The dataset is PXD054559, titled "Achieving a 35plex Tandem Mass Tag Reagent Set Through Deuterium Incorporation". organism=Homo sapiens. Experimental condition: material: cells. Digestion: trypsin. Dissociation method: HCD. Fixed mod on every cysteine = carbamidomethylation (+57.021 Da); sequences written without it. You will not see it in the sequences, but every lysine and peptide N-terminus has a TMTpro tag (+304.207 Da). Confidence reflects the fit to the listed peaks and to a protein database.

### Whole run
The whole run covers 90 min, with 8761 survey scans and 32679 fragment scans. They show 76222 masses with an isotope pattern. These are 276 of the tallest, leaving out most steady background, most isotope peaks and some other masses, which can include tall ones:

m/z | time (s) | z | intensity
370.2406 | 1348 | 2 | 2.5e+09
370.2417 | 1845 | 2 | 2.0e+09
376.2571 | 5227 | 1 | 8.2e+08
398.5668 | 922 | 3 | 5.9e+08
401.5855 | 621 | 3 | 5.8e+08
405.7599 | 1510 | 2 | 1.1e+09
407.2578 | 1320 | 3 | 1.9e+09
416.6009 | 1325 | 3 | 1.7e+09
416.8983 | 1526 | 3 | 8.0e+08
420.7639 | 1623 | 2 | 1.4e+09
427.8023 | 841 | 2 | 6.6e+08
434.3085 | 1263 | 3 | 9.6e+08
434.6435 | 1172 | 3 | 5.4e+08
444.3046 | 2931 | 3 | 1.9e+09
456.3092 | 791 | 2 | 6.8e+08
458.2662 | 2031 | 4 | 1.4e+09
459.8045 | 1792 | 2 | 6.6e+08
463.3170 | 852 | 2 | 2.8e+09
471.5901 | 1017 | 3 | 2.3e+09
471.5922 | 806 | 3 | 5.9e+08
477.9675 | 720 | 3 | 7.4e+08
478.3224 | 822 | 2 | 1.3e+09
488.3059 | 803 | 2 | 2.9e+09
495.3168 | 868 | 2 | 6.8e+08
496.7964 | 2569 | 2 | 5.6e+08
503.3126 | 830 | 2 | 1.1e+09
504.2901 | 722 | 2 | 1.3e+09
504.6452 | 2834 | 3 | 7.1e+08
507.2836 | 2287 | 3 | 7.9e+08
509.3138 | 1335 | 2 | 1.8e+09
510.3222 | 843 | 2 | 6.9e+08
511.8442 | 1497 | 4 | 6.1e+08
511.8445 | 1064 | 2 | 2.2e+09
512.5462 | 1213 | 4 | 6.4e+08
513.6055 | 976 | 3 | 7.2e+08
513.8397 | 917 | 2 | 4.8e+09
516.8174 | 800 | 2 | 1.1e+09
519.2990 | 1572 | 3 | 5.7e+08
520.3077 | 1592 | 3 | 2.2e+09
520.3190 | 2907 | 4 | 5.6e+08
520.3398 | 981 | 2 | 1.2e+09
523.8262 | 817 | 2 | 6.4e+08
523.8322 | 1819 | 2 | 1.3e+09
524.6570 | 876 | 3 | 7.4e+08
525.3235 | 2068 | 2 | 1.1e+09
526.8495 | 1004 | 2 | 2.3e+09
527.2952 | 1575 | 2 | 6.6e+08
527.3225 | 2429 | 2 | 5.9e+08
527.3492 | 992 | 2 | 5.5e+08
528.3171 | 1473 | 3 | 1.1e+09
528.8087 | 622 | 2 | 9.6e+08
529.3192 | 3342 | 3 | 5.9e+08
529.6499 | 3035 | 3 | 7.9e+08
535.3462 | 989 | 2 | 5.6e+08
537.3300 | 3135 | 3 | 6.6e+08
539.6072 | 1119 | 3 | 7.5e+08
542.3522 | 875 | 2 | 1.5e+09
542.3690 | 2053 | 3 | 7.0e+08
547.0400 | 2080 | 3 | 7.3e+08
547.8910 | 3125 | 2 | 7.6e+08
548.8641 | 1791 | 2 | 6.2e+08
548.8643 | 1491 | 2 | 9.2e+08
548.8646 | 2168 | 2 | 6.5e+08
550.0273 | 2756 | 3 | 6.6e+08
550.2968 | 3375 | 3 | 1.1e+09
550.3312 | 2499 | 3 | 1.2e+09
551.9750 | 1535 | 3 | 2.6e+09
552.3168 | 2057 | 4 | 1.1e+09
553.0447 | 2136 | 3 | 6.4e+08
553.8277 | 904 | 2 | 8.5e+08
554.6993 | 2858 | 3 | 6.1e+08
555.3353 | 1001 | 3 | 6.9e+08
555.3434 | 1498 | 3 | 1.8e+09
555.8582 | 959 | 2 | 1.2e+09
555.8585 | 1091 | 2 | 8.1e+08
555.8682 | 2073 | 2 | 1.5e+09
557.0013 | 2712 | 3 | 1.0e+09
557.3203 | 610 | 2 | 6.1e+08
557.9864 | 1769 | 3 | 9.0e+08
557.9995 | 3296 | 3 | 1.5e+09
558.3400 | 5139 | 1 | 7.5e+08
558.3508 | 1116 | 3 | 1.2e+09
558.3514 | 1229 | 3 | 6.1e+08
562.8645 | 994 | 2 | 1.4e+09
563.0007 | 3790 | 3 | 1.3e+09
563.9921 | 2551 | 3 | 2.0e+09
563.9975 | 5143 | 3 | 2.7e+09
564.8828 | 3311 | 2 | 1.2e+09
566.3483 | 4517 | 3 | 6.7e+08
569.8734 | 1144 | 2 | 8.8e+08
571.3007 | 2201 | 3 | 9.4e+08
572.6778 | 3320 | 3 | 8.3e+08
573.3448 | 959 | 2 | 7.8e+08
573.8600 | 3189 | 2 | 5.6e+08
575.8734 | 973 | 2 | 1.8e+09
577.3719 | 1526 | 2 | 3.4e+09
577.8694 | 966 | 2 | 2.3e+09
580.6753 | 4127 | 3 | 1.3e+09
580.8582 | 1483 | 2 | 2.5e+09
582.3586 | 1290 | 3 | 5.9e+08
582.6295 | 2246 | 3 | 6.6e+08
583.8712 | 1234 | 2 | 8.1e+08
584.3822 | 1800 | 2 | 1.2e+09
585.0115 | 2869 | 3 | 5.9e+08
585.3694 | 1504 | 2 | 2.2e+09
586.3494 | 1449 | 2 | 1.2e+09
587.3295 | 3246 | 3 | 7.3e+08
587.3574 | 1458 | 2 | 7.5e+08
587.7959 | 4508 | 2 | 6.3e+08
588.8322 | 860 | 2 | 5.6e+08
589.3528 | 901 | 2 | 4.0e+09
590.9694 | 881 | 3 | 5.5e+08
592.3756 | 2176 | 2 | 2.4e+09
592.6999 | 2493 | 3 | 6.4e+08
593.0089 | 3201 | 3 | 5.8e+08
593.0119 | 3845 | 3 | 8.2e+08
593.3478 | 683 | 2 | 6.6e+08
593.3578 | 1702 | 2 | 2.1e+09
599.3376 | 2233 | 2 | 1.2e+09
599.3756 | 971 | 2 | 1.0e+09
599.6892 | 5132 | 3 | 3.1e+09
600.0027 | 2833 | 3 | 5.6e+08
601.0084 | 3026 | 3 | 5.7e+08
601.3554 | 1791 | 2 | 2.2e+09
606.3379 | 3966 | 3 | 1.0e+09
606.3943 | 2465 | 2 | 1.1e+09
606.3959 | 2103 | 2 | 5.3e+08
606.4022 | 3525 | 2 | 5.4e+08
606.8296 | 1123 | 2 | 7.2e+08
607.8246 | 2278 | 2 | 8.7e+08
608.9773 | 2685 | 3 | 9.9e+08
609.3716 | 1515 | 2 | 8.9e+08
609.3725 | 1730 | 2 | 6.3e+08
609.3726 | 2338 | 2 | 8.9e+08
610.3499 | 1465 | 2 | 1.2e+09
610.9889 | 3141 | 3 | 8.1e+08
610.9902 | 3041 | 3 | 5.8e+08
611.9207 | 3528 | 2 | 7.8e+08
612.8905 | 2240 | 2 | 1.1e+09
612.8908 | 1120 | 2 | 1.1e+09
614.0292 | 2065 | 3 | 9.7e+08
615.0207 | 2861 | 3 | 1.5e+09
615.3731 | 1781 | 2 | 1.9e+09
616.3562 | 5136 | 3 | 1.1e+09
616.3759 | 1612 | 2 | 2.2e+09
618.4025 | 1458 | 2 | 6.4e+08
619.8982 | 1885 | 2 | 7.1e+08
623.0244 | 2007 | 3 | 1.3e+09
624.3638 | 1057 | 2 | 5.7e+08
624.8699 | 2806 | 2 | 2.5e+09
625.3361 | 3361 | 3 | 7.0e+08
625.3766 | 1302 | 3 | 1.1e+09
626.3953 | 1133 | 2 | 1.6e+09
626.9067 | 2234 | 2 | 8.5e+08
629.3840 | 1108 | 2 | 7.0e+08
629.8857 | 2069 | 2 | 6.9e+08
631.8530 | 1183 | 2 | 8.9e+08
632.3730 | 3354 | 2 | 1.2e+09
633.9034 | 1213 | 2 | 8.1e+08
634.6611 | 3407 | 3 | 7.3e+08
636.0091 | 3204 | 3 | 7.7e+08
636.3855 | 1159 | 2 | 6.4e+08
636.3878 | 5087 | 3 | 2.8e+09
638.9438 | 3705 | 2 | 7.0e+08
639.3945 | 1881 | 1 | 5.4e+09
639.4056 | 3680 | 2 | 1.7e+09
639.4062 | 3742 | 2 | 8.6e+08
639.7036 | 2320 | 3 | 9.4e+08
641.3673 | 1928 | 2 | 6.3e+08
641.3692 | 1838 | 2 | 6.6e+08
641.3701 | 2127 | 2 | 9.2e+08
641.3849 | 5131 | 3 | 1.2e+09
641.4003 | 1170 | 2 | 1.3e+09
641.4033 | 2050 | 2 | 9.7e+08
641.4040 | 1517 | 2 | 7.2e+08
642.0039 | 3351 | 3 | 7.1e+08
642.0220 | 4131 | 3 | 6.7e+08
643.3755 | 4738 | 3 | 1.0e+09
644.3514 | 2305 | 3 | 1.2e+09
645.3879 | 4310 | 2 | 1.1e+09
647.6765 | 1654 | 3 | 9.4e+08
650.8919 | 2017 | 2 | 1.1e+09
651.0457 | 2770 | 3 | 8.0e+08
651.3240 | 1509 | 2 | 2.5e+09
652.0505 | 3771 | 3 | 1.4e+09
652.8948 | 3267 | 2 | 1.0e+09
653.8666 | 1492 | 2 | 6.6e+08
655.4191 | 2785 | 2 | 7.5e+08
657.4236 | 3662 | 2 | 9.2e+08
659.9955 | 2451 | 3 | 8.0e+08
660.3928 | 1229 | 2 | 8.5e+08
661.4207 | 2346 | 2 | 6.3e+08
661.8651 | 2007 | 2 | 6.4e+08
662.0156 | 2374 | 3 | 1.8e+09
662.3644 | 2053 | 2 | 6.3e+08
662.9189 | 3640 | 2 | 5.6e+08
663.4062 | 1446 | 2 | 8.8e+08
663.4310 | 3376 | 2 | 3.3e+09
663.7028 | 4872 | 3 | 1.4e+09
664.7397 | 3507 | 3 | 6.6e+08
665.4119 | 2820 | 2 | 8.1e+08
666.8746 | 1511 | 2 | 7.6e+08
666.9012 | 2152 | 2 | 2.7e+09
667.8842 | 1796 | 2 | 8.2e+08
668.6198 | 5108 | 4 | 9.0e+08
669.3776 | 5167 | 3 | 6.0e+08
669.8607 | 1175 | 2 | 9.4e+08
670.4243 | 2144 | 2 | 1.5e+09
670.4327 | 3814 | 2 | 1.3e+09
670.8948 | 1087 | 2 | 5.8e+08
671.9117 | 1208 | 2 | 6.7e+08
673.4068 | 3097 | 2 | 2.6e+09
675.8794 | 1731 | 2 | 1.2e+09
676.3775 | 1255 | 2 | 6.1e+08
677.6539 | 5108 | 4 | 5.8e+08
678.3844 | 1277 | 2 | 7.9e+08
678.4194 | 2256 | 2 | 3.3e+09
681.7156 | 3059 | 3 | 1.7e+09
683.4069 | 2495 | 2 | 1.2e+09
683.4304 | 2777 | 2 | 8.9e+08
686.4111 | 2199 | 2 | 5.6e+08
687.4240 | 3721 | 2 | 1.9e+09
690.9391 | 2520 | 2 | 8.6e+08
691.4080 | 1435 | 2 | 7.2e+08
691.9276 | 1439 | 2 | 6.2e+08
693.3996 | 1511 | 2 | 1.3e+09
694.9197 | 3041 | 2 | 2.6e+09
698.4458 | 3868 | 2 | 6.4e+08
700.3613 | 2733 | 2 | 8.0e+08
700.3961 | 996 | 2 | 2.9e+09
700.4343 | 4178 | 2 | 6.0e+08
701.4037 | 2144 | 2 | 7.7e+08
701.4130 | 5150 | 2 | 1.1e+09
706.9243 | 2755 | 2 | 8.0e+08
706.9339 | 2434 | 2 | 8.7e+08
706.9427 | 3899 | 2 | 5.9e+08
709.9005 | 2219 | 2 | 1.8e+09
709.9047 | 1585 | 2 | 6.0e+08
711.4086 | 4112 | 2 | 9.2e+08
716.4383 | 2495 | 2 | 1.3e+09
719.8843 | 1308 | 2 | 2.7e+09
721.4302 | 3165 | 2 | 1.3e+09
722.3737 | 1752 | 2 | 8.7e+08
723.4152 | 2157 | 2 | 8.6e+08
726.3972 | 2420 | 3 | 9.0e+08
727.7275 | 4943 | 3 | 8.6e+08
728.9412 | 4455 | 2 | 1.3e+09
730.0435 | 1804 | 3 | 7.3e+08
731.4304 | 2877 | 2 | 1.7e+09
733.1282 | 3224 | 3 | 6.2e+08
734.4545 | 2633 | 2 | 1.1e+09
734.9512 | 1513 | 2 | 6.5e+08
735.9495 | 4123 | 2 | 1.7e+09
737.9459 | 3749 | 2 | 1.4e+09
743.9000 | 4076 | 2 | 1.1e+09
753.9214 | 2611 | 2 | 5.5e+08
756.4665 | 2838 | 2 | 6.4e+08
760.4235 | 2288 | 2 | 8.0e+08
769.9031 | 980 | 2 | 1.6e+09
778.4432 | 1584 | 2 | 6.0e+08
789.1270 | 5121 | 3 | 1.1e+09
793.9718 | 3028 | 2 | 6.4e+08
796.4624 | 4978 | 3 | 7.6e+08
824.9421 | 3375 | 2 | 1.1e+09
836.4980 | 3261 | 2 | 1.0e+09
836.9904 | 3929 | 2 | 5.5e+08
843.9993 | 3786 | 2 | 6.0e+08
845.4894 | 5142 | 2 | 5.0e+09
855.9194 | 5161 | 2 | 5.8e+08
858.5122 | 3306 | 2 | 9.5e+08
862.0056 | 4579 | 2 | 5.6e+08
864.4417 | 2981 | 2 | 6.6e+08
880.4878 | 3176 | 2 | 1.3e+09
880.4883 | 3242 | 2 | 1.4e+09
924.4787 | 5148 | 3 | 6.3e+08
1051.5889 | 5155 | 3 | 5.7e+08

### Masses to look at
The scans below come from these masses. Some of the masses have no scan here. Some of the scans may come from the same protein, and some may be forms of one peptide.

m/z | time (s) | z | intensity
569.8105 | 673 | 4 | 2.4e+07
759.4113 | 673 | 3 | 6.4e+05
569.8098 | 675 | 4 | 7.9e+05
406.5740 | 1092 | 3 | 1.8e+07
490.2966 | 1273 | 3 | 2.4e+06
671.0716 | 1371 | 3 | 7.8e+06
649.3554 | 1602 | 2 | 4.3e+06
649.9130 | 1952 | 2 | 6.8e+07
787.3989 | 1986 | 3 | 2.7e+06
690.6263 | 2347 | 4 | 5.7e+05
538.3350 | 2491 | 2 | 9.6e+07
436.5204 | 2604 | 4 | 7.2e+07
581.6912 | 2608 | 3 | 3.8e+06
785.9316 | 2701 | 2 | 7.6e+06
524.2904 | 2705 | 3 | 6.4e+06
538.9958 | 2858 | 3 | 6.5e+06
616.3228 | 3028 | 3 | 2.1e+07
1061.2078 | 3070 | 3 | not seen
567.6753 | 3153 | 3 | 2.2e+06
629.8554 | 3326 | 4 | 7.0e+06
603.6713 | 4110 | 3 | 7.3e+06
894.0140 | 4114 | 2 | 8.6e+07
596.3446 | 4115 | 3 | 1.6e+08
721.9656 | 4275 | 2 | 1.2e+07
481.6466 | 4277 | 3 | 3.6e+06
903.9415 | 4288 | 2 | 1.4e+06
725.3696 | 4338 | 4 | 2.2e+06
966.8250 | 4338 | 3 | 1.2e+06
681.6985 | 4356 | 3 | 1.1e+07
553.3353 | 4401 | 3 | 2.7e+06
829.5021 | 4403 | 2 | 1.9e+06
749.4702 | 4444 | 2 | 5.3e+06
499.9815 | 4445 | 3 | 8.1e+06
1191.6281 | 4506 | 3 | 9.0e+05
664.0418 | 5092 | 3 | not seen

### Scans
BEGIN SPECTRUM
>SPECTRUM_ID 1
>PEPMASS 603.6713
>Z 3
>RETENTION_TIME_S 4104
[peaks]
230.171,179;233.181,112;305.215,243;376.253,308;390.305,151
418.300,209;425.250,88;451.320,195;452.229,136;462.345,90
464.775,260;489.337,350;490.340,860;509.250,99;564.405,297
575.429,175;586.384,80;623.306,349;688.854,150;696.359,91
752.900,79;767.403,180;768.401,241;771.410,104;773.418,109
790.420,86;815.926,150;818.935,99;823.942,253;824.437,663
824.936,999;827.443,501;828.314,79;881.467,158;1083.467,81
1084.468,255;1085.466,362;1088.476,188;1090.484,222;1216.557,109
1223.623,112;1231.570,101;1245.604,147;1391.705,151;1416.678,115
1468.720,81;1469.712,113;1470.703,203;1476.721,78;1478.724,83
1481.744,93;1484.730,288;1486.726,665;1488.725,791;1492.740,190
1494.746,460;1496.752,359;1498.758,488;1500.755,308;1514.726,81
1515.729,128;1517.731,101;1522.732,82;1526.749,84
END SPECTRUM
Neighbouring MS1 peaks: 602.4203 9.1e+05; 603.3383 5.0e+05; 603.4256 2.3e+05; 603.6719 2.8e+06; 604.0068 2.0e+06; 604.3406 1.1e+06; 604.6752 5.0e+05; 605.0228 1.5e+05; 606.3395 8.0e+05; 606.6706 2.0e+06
Matches: no reliable match

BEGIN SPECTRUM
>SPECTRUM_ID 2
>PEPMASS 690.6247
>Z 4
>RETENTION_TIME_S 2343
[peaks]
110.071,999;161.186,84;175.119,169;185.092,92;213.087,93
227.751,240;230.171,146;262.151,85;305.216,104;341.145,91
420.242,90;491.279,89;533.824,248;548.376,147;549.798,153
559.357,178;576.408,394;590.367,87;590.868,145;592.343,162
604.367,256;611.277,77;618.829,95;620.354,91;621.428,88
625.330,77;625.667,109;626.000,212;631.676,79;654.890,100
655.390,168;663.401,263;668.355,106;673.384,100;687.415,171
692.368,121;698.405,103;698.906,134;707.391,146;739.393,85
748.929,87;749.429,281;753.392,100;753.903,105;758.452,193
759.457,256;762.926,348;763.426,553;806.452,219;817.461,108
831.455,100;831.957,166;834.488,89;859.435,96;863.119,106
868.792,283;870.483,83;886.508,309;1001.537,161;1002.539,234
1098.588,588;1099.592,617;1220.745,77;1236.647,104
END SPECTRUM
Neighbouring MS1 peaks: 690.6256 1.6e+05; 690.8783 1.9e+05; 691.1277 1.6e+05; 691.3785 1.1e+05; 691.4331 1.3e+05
Matches:
#1 EAEKLESEHPDQAQAILSR	99%
Source protein: Spectrin beta chain, non-erythrocytic 1 (SPTBN1, Q01082)
Peak annotations:
ion	m/z
immonium H	110.071
y10 M+1	1099.592
y10	1098.588
b8^2+ M+1	763.426
b8^2+	762.926
y8	886.508
b4^2+	533.824
b11^3+ M+2	626.000
y7	758.452
y5	559.357
y6	687.415
y1	175.119
b9^2+ M+1	831.957
y9	1001.537
y10^2+	549.798
b7^2+ M+1	698.906
b11^3+ M+1	625.667
cleaved tag	305.216
b7^2+	698.405
b9^2+	831.455
b6^2+	654.890
int. PDQ	341.145
b5^2+	590.367
y2	262.151
b11^3+	625.330
int. PDQAQA	611.277

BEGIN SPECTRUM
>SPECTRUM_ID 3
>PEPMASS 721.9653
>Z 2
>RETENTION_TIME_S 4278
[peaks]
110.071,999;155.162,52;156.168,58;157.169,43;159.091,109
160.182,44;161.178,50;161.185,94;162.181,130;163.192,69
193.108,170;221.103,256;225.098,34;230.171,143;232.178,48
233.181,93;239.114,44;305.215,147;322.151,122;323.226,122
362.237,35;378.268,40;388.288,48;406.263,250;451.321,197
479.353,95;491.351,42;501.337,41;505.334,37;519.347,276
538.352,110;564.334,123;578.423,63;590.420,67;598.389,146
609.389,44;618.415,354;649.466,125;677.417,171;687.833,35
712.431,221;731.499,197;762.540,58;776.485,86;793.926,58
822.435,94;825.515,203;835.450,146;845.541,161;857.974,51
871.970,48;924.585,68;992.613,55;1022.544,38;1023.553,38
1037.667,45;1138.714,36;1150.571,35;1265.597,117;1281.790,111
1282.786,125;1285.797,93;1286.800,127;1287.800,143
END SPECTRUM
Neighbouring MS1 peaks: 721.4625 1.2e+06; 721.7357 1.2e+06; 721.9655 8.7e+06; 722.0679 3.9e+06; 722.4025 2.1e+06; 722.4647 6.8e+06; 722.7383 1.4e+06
Matches:
#1 TLVLNFK	99%
Source protein: Very large A-kinase anchor protein (CRYBG3, Q68DQ2)
Peak annotations:
ion	m/z
b3	618.415
b2	519.347
b1	406.263
y3	712.431
y4	825.515
b4	731.499
y1	451.321
b5	845.541
cleaved tag	305.215
y2	598.389
y5	924.585
a3	590.420
b6	992.613
y6	1037.667
a2	491.351
b2-18	501.337
a1	378.268

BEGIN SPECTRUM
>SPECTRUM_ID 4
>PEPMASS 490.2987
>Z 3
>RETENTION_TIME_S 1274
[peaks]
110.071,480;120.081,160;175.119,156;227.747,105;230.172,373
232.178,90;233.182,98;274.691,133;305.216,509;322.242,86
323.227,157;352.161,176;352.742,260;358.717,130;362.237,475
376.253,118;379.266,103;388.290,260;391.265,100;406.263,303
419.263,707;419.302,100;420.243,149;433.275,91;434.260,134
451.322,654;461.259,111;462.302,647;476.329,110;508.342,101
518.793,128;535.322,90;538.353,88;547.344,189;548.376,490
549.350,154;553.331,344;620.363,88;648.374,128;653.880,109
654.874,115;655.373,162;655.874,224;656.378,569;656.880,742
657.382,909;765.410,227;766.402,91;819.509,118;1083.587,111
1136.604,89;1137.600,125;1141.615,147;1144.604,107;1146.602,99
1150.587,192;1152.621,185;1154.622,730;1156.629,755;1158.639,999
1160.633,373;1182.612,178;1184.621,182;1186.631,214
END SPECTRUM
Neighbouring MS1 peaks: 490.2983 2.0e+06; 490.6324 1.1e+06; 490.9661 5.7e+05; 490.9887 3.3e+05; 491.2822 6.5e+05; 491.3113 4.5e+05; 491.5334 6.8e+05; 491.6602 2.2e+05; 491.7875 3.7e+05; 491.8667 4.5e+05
Matches:
#1 TFPDRPK	99%
Source protein: Synemin (SYNM, O15061)
Peak annotations:
ion	m/z
y1	451.322
cleaved tag	305.216
y2	548.376
b2	553.331
b1	406.263
y3^2+	352.742
b4	765.410
immonium F	120.081
y2^2+	274.691
y4	819.509
b5^2+	461.259
b2-18	535.322

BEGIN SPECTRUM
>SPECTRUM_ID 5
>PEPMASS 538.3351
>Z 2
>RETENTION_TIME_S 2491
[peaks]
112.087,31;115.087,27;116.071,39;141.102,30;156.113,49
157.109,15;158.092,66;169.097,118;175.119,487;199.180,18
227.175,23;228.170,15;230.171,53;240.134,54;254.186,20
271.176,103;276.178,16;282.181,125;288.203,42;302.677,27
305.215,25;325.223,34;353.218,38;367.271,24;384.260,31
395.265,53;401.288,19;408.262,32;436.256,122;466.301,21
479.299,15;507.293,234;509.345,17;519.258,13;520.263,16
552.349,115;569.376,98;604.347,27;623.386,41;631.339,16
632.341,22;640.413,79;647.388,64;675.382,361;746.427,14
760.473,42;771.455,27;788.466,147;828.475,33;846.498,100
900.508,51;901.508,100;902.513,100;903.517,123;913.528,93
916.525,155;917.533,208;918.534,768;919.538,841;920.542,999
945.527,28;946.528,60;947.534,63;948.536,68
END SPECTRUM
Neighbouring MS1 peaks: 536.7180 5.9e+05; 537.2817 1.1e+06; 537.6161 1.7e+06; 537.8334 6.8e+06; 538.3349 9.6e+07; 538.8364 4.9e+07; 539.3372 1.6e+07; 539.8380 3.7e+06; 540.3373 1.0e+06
Matches:
#1 MAPAILR	55%
#2 MAAPILR	20%
Peak annotations (first sequence):
ion	m/z
y1	175.119
b4	675.382
b2	507.293
b5	788.466
int. PAI	282.181
b1	436.256
y5-17	552.349
y2-17	271.176
y5	569.376
y6	640.413
y1-17	158.092
a4	647.388
int. APA	240.134
int. PAIL	395.265
a5	760.473
y2	288.203
y6-17	623.386
int. APAI	353.218
a1	408.262
y3-17	384.260
immonium R-17	112.087
b3	604.347
cleaved tag	305.215
y3	401.288
y1-18	157.109
a2	479.299

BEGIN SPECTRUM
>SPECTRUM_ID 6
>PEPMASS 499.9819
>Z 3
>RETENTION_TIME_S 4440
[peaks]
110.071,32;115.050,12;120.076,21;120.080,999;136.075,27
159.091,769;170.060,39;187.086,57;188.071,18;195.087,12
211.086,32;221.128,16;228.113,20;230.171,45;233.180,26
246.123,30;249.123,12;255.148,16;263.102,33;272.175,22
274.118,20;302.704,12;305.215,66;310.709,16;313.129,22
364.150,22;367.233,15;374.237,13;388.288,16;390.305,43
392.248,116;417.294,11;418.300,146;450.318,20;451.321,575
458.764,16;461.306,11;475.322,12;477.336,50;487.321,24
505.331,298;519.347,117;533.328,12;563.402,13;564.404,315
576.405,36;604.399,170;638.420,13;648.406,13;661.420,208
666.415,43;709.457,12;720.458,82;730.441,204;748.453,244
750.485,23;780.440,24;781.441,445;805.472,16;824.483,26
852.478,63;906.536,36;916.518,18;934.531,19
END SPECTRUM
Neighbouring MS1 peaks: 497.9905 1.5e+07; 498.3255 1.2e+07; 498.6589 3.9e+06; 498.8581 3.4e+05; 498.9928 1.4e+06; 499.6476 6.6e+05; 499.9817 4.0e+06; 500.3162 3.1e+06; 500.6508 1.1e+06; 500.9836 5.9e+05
Matches:
#1 SLVGSWLK	99%
Source protein: Uncharacterized protein KIAA0930 (KIAA0930, Q6ICG6)
Peak annotations:
ion	m/z
immonium W	159.091
y1	451.321
y2	564.404
b2	505.331
b5	748.453
b4	661.420
b5-18	730.441
b3	604.399
b1	392.248
a5	720.458
cleaved tag	305.215
a2	477.336
a3	576.405
a6	906.536
int. SW-28	246.123
b2-18	487.321
y3	750.485
int. SW	274.118
b6	934.531
b6-18	916.518
y3-17^2+	367.233

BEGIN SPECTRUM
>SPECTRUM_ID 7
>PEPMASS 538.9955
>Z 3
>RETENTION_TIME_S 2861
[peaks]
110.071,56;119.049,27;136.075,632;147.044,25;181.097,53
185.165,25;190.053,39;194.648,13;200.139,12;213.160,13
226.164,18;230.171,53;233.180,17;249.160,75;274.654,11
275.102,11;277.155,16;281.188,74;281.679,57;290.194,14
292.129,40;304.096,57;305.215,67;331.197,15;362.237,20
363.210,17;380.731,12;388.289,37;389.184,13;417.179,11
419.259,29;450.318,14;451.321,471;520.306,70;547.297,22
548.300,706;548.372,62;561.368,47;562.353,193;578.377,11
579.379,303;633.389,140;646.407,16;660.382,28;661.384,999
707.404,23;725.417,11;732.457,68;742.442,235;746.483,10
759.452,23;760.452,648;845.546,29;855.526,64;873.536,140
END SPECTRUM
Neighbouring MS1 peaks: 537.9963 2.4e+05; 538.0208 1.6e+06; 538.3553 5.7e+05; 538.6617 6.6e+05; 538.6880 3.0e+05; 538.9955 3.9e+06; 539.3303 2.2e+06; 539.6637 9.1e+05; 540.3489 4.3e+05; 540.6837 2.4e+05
Matches:
#1 GGEIVLYQK	99%
Source protein: Very large A-kinase anchor protein (CRYBG3, Q68DQ2)
Peak annotations:
ion	m/z
b4	661.384
b3	548.300
b5	760.452
immonium Y	136.075
y1	451.321
y2	579.379
y3	742.442
y2-17	562.353
a4	633.389
b6	873.536
int. LY-28	249.160
a3	520.306
a5	732.457
cleaved tag	305.215
y4	855.526
y2-17^2+	281.679
y2-18	561.368
int. YQ	292.129
a6	845.546
b2	419.259
int. IV-28	185.165
b1	362.237
y1^2+	226.164
y3-17^2+	363.210
int. LY	277.155
y2^2+	290.194
int. IV	213.160
y3-17	725.417

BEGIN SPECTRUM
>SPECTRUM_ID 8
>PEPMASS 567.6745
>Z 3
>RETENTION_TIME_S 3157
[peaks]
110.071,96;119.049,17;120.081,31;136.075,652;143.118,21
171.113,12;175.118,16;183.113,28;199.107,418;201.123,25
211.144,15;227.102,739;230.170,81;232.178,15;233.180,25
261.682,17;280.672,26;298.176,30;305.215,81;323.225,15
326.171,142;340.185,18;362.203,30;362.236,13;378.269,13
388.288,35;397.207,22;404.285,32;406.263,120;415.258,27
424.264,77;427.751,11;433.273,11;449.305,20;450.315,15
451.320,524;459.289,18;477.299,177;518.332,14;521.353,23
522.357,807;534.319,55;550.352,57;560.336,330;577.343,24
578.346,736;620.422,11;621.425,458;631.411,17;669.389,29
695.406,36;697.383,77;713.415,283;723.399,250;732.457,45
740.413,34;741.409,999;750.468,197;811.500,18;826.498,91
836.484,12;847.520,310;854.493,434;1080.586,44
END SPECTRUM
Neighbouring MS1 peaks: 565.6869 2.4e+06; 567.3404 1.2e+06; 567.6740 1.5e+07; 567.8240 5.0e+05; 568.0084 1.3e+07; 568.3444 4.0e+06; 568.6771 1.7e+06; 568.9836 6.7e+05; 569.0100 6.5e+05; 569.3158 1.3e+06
Matches:
#1 TATYLPEVAK	99%
Source protein: Nuclear protein AMMECR1 (AMMECR1, Q9Y4X0) (or a close relative)
Peak annotations:
ion	m/z
b4	741.409
y2	522.357
int. PE	227.102
b3	578.346
immonium Y	136.075
y1	451.320
y3	621.425
b5	854.493
int. PE-28	199.107
b3-18	560.336
y5	847.520
a4	713.415
b4-18	723.399
y4	750.468
b2	477.299
int. PEV	326.171
b1	406.263
a5	826.498
cleaved tag	305.215
y5^2+	424.264
a3	550.352
y4-18	732.457
b7	1080.586
y5-18^2+	415.258
int. PEVA	397.207
int. VA-28	143.118
a2	449.305
b2-18	459.289
int. LPE	340.185
y2^2+	261.682
int. LP	211.144
a1	378.269
b5-18	836.484
int. VA	171.113

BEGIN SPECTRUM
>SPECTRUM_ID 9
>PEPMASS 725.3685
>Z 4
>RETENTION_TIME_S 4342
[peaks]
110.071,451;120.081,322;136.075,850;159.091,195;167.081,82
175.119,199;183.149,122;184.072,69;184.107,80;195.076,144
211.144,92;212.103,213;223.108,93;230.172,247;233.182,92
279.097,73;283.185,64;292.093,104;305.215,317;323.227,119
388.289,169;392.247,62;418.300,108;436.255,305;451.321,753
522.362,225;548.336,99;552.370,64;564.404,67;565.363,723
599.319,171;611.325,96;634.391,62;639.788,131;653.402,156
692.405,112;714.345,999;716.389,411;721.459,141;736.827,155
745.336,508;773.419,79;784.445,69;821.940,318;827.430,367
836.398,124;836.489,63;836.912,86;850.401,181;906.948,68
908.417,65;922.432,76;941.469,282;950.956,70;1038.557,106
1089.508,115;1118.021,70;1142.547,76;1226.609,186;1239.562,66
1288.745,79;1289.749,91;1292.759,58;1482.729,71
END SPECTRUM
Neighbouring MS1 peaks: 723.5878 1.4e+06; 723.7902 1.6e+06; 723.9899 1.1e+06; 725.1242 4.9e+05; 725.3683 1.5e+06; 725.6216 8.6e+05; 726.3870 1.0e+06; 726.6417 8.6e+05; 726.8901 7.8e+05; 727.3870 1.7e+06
Matches:
#1 MYDLNSNNPNPIISYDGVNK with a sodium ion in place of a proton (+21.982 Da) (unlocalised)	90%
Source protein: Target of rapamycin complex subunit LST8 (MLST8, Q9BVC4)
Peak annotations:
ion	m/z
b3	714.345
immonium Y	136.075
y1	451.321
y2	565.363
y10^2+	716.389
b4	827.430
y12^2+	821.940
cleaved tag	305.215
b1	436.255
b5	941.469
int. NP	212.103
b2	599.319
y4	721.459
int. PI-28	183.149
y2-17	548.336
y8^2+	611.325
int. PI	211.144
int. NP-28	184.107
y11^2+	773.419
b7	1142.547
int. YD	279.097
b8-17	1239.562
y2^2+	283.185

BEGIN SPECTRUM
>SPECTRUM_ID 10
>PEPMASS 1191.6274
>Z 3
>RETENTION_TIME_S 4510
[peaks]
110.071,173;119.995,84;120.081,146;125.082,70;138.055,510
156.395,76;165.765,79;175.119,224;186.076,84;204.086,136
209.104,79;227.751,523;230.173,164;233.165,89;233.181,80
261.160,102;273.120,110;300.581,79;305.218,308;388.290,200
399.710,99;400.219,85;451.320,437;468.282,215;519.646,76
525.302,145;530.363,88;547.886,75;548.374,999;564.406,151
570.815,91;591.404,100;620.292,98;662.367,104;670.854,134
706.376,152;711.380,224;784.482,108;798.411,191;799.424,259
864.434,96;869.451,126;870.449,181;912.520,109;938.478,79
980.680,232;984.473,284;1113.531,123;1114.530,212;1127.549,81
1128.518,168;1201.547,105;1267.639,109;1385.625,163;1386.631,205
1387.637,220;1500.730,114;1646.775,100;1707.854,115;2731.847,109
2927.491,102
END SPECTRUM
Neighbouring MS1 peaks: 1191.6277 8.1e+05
Matches:
#1 YGWSADESGQIFICSQEESIKPK at M+1	95%
Source protein: Eukaryotic translation initiation factor 3 subunit K (EIF3K, Q9UBQ5)
Peak annotations:
ion	m/z
y2	548.374
y1	451.320
cleaved tag	305.218
b6	984.473
y3	980.680
b3	711.380
b10 M+2	1387.637
b1	468.282
b7 M+1	1114.530
b10 M+1	1386.631
b4	798.411
b5 M+1	870.449
b10	1385.625
immonium F	120.081
b2	525.302
b5	869.451
b7	1113.531
int. SGQ	273.120
y2-18	530.363

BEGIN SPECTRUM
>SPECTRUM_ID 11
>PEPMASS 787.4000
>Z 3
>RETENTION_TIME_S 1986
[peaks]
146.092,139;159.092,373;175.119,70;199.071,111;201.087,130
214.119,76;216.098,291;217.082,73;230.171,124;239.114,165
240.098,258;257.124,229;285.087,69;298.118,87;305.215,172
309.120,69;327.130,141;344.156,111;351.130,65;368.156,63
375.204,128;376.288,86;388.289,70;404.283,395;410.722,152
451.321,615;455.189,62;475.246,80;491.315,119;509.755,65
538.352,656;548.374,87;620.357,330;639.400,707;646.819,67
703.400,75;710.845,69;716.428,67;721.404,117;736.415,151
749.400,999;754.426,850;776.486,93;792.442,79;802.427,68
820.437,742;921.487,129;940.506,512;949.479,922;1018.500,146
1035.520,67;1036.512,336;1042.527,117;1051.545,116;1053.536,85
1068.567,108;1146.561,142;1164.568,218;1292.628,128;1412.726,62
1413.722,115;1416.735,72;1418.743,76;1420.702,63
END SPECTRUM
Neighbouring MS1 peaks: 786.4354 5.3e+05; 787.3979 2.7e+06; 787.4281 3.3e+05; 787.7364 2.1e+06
Matches:
#1 VSEEAESQQQWDTSK	99%
Source protein: Spectrin beta chain, non-erythrocytic 1 (SPTBN1, Q01082)
Peak annotations:
ion	m/z
b4	749.400
b6	949.479
y4	754.426
b5	820.437
y3	639.400
y2	538.352
y1	451.321
y5	940.506
b1	404.283
immonium W	159.092
b7	1036.512
b3	620.357
int. SQ	216.098
int. QQ	257.124
b8	1164.568
cleaved tag	305.215
y4-18	736.415
b7-18	1018.500
b8-18	1146.561
int. EA	201.087
a6	921.487
b9	1292.628
b2	491.315
a4	721.404
y6-17	1051.545
int. SQQ	344.156
int. SE-18	199.071
y6	1068.567
a1	376.288
a5	792.442
int. SE	217.082
b5-18	802.427

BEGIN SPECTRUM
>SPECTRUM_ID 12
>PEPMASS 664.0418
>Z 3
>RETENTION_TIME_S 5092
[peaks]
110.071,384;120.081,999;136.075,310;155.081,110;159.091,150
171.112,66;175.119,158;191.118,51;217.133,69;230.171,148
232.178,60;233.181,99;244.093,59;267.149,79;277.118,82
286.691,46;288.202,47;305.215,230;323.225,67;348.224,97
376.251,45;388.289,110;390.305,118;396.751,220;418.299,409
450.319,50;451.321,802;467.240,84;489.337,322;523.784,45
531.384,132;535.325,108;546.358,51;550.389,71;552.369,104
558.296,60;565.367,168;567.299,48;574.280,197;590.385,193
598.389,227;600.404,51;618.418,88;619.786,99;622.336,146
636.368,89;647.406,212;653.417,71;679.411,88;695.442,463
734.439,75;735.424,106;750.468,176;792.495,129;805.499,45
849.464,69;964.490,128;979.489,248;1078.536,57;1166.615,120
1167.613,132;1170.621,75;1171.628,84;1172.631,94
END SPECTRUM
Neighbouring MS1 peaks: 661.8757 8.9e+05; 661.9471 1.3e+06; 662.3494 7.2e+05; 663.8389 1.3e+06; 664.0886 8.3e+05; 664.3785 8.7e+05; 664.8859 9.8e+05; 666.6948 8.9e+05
Matches: no reliable match

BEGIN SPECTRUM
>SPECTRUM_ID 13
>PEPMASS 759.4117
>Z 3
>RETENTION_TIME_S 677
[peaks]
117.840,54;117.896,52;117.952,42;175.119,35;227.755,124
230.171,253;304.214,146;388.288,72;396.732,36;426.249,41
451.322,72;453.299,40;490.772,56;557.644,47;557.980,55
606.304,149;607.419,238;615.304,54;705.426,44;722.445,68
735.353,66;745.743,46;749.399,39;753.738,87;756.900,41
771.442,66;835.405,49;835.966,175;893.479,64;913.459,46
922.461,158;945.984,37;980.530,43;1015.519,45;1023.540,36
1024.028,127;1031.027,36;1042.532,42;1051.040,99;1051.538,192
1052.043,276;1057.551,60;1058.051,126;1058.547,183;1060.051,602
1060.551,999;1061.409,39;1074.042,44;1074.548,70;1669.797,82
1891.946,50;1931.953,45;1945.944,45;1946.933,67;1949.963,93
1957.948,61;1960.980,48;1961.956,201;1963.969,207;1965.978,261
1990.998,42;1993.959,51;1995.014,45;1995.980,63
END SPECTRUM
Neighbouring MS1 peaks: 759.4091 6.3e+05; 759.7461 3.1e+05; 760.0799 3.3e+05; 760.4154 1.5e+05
Matches:
#1 GEDEKEEEDRK	99%
Source protein: High mobility group nucleosome-binding domain-containing protein 5 (HMGN5, P82970)
Peak annotations:
ion	m/z
y2	607.419
y8^2+	835.966
b3	606.304
y2^2+	304.214
prec-17^3+	753.738
b9	1669.797
y1	451.322
y3	722.445
b4	735.353
y7^2+	771.442
y9^2+	893.479
y5^2+	490.772
y8^3+ M+1	557.980
b9^2+	835.405
y8^3+	557.644
b10^2+	913.459
y3-17	705.426
y5	980.530
y4^2+	426.249

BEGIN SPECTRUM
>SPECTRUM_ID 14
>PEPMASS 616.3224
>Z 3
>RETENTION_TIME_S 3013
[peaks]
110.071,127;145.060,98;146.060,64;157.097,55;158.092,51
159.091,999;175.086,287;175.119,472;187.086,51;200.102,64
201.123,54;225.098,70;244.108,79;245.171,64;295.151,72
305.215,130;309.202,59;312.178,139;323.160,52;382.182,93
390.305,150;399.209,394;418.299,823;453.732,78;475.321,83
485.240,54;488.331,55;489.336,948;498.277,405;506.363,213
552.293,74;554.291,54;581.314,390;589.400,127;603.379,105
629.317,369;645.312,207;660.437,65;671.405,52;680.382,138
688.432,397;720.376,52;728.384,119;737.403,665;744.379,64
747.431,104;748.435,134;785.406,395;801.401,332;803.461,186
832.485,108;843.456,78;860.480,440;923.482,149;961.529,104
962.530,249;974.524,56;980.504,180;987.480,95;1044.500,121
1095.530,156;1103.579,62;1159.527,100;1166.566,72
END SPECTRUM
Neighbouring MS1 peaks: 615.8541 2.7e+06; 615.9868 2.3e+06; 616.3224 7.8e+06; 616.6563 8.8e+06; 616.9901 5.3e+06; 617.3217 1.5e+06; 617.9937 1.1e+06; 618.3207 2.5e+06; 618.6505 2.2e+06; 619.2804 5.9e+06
Matches: unidentified

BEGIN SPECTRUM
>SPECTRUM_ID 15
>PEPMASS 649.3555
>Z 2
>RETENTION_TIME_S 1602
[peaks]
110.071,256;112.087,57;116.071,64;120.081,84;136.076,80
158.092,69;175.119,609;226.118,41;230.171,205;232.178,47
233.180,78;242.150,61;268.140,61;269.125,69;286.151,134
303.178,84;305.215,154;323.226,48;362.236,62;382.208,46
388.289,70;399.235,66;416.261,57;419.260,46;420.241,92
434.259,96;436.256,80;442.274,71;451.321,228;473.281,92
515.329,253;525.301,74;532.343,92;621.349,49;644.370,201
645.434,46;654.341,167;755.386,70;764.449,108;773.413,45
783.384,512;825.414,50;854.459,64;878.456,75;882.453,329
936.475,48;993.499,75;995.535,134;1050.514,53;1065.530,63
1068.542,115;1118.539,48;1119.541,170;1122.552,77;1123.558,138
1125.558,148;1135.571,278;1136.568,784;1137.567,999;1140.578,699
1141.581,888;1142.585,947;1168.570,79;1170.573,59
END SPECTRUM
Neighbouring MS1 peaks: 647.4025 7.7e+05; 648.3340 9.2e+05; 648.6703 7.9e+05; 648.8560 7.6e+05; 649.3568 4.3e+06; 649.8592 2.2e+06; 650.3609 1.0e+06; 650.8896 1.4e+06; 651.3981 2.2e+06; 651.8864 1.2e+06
Matches:
#1 GYEEVLQR	99%
Source protein: Junction-mediating and -regulatory protein (JMY, Q8N9B5)
Peak annotations:
ion	m/z
y1	175.119
b4	783.384
b5	882.453
y4	515.329
y5	644.370
b3	654.341
cleaved tag	305.215
b6	995.535
y2-17	286.151
y2	303.178
immonium Y	136.076
b2	525.301
a4	755.386
y1-17	158.092
y3-17	399.235
a5	854.459
b1	362.236
immonium R-17	112.087
y3	416.261
y7	936.475
y6	773.413

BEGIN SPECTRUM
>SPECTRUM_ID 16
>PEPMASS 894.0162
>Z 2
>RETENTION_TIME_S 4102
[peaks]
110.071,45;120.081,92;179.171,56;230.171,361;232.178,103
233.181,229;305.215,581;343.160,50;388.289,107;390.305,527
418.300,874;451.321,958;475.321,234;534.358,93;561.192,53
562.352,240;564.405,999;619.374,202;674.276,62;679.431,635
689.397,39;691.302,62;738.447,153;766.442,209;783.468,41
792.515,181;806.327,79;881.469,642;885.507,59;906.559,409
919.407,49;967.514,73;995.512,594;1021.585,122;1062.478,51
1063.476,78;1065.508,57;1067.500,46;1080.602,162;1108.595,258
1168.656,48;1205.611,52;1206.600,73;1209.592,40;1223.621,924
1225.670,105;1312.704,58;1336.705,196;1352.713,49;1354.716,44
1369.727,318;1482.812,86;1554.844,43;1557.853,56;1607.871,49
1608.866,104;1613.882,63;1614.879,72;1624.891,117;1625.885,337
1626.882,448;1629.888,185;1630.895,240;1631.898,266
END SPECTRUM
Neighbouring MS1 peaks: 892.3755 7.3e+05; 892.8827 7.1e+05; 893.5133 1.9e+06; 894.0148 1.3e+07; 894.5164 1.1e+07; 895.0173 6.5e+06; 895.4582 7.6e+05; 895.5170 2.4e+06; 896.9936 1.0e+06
Matches:
#1 IGSGFDNIDIK	99%
Source protein: C-terminal-binding protein 1 (CTBP1, Q13363)
Peak annotations:
ion	m/z
y2	564.405
y1	451.321
b9	1223.621
b1	418.300
b6	881.469
y3	679.431
b7	995.512
cleaved tag	305.215
a1	390.305
y5	906.559
y10	1369.727
b8	1108.595
b3	562.352
b2	475.321
b5	766.442
b4	619.374
b10	1336.705
y4	792.515
a8	1080.602
a5	738.447
y6	1021.585
y8	1225.670
a3	534.358
immonium F	120.081
a7	967.514
b9-17	1206.600
prec-17^2+	885.507
y9	1312.704
b9-18	1205.611
int. DNI	343.160
y10-17	1352.713
y7	1168.656

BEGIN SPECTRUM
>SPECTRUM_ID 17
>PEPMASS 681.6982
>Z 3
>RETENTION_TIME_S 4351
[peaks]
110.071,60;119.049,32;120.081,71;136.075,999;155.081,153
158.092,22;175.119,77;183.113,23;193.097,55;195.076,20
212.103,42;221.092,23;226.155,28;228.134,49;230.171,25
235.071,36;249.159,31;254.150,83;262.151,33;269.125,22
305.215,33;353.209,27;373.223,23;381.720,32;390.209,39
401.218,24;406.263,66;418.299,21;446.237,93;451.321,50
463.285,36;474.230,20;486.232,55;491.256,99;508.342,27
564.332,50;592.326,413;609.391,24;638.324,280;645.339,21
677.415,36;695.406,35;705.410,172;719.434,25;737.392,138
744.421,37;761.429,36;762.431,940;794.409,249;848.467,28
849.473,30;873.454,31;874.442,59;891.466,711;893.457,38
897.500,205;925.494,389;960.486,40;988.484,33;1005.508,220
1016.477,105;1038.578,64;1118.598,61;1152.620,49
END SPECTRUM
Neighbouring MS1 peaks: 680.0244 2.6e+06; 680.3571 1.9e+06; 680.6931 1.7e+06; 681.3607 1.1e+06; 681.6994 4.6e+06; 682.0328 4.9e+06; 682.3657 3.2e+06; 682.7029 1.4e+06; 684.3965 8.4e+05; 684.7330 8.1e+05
Matches:
#1 TGELGYLNPGVFTQSR	99%
Source protein: Vitamin K-dependent gamma-carboxylase (GGCX, P38435)
Peak annotations:
ion	m/z
immonium Y	136.075
b5	762.431
y8	891.466
b3	592.326
b6	925.494
y5	638.324
y7	794.409
y9	1005.508
a6	897.500
b4	705.410
int. PG	155.081
y6	737.392
y4	491.256
y8^2+	446.237
int. PGV	254.150
y1	175.119
immonium F	120.081
b1	406.263
b7	1038.578
y10	1118.598
y8-17	874.442
int. GY-28	193.097
a3	564.332
b8	1152.620
int. LN	228.134
int. NP	212.103
y3	390.209
b5-18	744.421
b2	463.285
a4	677.415
y9-17	988.484
y2	262.151
cleaved tag	305.215
y8-18	873.454
int. PGVF	401.218
int. GY	221.092
y1-17	158.092
int. NPG	269.125
y4-17	474.230

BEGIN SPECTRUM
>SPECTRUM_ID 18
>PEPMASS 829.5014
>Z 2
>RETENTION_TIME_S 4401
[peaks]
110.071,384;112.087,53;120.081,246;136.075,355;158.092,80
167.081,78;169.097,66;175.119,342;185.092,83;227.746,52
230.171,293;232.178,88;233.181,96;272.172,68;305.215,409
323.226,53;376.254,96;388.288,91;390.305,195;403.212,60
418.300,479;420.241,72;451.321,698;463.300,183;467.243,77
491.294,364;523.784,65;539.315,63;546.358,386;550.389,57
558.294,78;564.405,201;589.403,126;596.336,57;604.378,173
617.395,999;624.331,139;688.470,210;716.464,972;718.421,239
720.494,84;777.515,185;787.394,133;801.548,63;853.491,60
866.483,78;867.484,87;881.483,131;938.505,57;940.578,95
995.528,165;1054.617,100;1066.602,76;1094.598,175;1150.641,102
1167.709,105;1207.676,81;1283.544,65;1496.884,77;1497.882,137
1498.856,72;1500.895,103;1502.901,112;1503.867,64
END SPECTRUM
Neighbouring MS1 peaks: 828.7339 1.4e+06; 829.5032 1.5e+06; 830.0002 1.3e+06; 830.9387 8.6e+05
Matches:
#1 WLNYGGVIK	99%
Source protein: DNA primase small subunit (PRIM1, P49642)
Peak annotations:
ion	m/z
y1	451.321
cleaved tag	305.215
b1	491.294
immonium Y	136.075
b3	718.421
y2	564.405
y5	777.515
a1	463.300
b7	1094.598
b2	604.378
b6	995.528
b4	881.483
y8	1167.709
y7	1054.617
y6	940.578
y4	720.494
b8	1207.676
a7	1066.602
a4	853.491
b5	938.505

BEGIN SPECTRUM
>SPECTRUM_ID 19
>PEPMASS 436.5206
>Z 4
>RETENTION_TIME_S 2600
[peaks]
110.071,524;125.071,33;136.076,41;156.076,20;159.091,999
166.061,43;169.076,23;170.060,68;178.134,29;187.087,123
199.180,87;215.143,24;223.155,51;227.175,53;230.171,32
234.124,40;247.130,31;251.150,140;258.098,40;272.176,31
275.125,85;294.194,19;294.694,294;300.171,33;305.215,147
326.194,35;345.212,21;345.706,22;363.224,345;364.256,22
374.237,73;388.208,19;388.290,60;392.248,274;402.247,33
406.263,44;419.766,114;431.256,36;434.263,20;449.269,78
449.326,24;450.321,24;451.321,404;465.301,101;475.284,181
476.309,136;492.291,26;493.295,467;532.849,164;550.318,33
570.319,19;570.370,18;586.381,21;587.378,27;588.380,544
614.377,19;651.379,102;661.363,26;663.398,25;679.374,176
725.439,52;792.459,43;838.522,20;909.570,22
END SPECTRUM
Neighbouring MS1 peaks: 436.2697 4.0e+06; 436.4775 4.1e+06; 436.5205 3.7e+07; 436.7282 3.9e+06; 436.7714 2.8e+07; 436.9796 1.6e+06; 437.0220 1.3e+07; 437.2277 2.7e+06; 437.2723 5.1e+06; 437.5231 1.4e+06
Matches:
#1 STWLILHHK	99%
Source protein: Cytochrome b5 (CYB5A, P00167)
Peak annotations:
ion	m/z
immonium W	159.091
y2	588.380
immonium H	110.071
b2	493.295
y1	451.321
y3^2+	363.224
y2^2+	294.694
b1	392.248
b2-18	475.284
b3	679.374
y6^2+	532.849
cleaved tag	305.215
int. LH	251.150
y5^2+	476.309
y4^2+	419.766
a3	651.379
a2	465.301
int. LI-28	199.180
int. HH	275.125
int. LI	227.175
y3	725.439
int. LH-28	223.155
b4	792.459
int. WL	300.171
int. WL-28	272.176
int. HH-28	247.130
b3-18	661.363
a1	364.256
y4	838.522
int. LHH	388.208
y2-18	570.370

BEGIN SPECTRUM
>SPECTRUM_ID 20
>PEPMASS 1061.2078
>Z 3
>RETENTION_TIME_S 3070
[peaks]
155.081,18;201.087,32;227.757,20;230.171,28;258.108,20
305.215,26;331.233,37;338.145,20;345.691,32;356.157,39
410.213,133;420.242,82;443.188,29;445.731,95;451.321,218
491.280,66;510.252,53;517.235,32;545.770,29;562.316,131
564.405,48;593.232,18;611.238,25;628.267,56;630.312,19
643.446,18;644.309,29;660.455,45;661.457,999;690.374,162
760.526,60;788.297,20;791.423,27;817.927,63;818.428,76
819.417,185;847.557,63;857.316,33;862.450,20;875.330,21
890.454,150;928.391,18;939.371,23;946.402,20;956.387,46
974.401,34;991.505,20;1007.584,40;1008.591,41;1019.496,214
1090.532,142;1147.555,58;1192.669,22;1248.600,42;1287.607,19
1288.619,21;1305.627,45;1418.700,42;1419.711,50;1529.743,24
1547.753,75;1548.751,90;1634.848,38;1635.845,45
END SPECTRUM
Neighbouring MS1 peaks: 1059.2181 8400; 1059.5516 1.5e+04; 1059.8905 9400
Matches:
#1 DAAQEAEAGTGLEPGSNSGQCSVPLK	99%
Source protein: Aprataxin (APTX, Q7Z2E3)
Peak annotations:
ion	m/z
y3	661.457
y1	451.321
b7	1019.496
b5	819.417
b4	690.374
b6	890.454
b8	1090.532
b3	562.316
b13 M+1	1548.751
b1	420.242
y13^2+ M+1	818.428
b13	1547.753
b2	491.280
y5	847.557
y13^2+	817.927
y4	760.526
b9	1147.555
b12 M+1	1419.711
y2	564.405
b11	1305.627
y13 M+1	1635.845
b10	1248.600
b12	1418.700
y6 M+1	1008.591
y6	1007.584
int. PGSN	356.157
y13	1634.848
y3^2+	331.233
int. EA	201.087
int. PGSNS	443.188
a5	791.423
cleaved tag	305.215
b13-18	1529.743
y8	1192.669
b11-18 M+1	1288.619
int. QE	258.108
a7	991.505
b11-18	1287.607
y3-18	643.446
int. PG	155.081

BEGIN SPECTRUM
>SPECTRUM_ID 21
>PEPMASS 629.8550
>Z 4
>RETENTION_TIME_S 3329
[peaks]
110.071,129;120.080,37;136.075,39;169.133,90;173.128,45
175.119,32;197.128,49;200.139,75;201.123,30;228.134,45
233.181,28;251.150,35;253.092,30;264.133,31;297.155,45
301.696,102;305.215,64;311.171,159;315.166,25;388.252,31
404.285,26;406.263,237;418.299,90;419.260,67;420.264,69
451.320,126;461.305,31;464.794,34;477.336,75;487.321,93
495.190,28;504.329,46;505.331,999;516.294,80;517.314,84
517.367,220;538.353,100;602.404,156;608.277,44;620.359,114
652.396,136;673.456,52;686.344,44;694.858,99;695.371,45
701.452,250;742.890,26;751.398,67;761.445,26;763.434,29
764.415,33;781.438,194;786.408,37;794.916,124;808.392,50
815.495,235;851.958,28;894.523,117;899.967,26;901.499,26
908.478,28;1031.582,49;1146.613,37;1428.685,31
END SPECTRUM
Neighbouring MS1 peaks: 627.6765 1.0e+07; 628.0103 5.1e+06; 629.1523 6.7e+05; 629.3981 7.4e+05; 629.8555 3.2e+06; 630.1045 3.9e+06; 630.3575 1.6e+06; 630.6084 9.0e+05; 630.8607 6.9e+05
Matches:
#1 TVPVNLSLNQDHLENSK	99%
Source protein: Grainyhead-like protein 2 homolog (GRHL2, Q6ISB3)
Peak annotations:
ion	m/z
b2	505.331
b4	701.452
b1	406.263
b5	815.495
y4	781.438
int. PVN	311.171
y3	652.396
immonium H	110.071
y1	451.320
y11^2+	794.916
y5	894.523
y2	538.353
y9^2+	694.858
b2-18	487.321
int. VP-28	169.133
y6^2+	516.294
int. NL-28	200.139
a2	477.336
y10^2+	751.398
cleaved tag	305.215
a4	673.456
y6	1031.582
int. VP	197.128
int. NL	228.134
int. LS-28	173.128
int. NLS-18	297.155
y9-17^2+	686.344
y11-17^2+	786.408
y7	1146.613
int. HL	251.150
y4-17	764.415
int. DH	253.092
int. LS	201.123
y4-18	763.434
y13^2+	908.478
y10-17^2+	742.890
y13-17^2+	899.967
int. NLS	315.166

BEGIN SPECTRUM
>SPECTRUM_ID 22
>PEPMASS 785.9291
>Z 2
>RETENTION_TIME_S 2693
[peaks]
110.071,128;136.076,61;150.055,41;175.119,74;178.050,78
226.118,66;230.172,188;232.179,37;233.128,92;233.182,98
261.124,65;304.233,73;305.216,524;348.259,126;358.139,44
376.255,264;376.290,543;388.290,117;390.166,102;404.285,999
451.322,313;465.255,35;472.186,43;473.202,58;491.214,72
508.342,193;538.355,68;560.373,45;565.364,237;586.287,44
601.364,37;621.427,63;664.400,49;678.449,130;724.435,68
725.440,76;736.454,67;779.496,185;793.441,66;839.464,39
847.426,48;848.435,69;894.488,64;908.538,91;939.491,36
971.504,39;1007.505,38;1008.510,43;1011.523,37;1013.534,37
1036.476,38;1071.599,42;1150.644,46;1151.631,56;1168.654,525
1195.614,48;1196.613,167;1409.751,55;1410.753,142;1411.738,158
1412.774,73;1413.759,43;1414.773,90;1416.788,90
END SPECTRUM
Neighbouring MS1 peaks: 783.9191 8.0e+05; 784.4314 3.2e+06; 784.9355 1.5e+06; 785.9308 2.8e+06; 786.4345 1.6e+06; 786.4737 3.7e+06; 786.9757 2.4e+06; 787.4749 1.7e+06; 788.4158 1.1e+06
Matches:
#1 APQMDWSK	90%
Source protein: Na(+)/H(+) exchange regulatory cofactor NHE-RF1 (NHERF1, O14745)
Peak annotations:
ion	m/z
cleaved tag	305.216
y1	451.322
b1	376.255
a1	348.259
y3	724.435
y2	538.355
b5	847.426
y7	1195.614
y4	839.464
b3	601.364

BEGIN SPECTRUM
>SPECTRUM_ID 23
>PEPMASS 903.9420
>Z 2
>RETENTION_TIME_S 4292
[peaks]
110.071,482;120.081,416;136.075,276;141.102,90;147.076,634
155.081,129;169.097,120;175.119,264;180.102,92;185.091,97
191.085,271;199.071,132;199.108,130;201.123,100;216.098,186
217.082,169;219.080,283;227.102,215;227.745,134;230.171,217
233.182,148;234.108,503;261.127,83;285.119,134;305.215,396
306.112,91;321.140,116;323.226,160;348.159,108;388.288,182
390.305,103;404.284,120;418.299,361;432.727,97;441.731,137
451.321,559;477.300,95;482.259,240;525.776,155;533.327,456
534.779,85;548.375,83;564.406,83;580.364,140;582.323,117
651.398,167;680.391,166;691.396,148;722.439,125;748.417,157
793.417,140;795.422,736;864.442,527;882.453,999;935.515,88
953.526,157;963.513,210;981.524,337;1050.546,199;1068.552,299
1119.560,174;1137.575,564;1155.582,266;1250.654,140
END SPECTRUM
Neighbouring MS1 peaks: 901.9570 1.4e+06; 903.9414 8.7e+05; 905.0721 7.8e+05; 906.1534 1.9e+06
Matches:
#1 IDFDSVSSIM(+15.99)ASSQ	99%
Source protein: Eukaryotic translation initiation factor 3 subunit K (EIF3K, Q9UBQ5)
Peak annotations:
ion	m/z
b5	882.453
b4	795.422
y1	147.076
b8-18	1137.575
b5-18	864.442
y2	234.108
b2	533.327
immonium F	120.081
cleaved tag	305.215
b1	418.299
b6	981.524
b7	1068.552
int. M(+15.99)A	219.080
int. M(+15.99)A-28	191.085
b8	1155.582
b6-18	963.513
b7-18	1050.546
y2-18	216.098
y2-17	217.082
b3	680.391
a6	953.526
b9-18	1250.654
y3	321.140
int. SIM(+15.99)	348.159
a1	390.305
int. SI	201.123
int. M(+15.99)AS	306.112
int. IM(+15.99)	261.127

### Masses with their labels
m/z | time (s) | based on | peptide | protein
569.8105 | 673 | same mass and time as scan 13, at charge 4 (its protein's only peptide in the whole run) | GEDEKEEEDRK | HMGN5 (rests on one peptide)
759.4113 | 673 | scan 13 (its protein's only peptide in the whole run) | GEDEKEEEDRK | HMGN5 (rests on one peptide)
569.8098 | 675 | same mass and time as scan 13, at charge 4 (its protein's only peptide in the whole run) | GEDEKEEEDRK | HMGN5 (rests on one peptide)
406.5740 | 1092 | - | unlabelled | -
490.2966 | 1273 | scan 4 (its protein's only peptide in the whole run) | TFPDRPK | SYNM (rests on one peptide)
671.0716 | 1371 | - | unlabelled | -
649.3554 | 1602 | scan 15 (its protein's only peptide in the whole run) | GYEEVLQR | JMY (rests on one peptide)
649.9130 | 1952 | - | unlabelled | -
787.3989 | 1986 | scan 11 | VSEEAESQQQWDTSK | SPTBN1
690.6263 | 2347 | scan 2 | EAEKLESEHPDQAQAILSR | SPTBN1
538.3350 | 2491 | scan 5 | MAPAILR (uncertain) | -
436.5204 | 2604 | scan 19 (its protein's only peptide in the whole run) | STWLILHHK | CYB5A (rests on one peptide)
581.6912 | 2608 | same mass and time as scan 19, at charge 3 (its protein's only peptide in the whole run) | STWLILHHK | CYB5A (rests on one peptide)
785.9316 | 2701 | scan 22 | APQMDWSK | NHERF1
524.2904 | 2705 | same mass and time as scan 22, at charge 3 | APQMDWSK | NHERF1
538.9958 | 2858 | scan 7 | GGEIVLYQK | CRYBG3
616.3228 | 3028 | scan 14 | unlabelled | -
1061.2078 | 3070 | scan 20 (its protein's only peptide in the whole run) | DAAQEAEAGTGLEPGSNSGQCSVPLK | APTX (rests on one peptide)
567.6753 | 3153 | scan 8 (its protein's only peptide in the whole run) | TATYLPEVAK | AMMECR1 (or a close relative) (rests on one peptide)
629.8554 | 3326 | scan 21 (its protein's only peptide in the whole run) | TVPVNLSLNQDHLENSK | GRHL2 (rests on one peptide)
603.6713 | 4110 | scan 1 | unlabelled | -
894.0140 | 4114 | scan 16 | IGSGFDNIDIK | CTBP1
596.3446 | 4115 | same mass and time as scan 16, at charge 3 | IGSGFDNIDIK | CTBP1
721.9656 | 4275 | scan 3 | TLVLNFK | CRYBG3
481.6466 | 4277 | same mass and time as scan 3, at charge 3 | TLVLNFK | CRYBG3
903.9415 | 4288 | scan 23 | IDFDSVSSIM(+15.99)ASSQ | EIF3K
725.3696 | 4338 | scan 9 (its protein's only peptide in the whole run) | MYDLNSNNPNPIISYDGVNK with a sodium ion in place of a proton (+21.982 Da) (unlocalised) | MLST8 (rests on one peptide)
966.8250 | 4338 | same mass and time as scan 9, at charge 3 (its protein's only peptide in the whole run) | MYDLNSNNPNPIISYDGVNK and a sodium ion in place of a proton (+21.982 Da), position not fixed by the fragments | MLST8 (rests on one peptide)
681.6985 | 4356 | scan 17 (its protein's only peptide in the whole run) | TGELGYLNPGVFTQSR | GGCX (rests on one peptide)
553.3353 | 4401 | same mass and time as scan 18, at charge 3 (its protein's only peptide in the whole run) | WLNYGGVIK | PRIM1 (rests on one peptide)
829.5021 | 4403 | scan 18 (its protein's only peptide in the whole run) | WLNYGGVIK | PRIM1 (rests on one peptide)
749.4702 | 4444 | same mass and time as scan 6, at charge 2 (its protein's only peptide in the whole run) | SLVGSWLK | KIAA0930 (rests on one peptide)
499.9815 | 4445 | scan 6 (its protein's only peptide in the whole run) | SLVGSWLK | KIAA0930 (rests on one peptide)
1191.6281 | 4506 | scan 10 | YGWSADESGQIFICSQEESIKPK at M+1 | EIF3K
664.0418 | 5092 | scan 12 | unlabelled | -

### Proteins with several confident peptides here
- Scans 2 and 11: 2 peptides of Spectrin beta chain, non-erythrocytic 1 (SPTBN1, Q01082). These scans cover residues 1018-1036 and 2109-2123 of its 2364 residues.
- Scans 3 and 7: 2 peptides of Very large A-kinase anchor protein (CRYBG3, Q68DQ2). These scans cover residues 1395-1403 and 1471-1477 of its 2970 residues.
- Scans 10 and 23: 2 peptides of Eukaryotic translation initiation factor 3 subunit K (EIF3K, Q9UBQ5). These scans cover residues 177-199 and 205-218 of its 218 residues.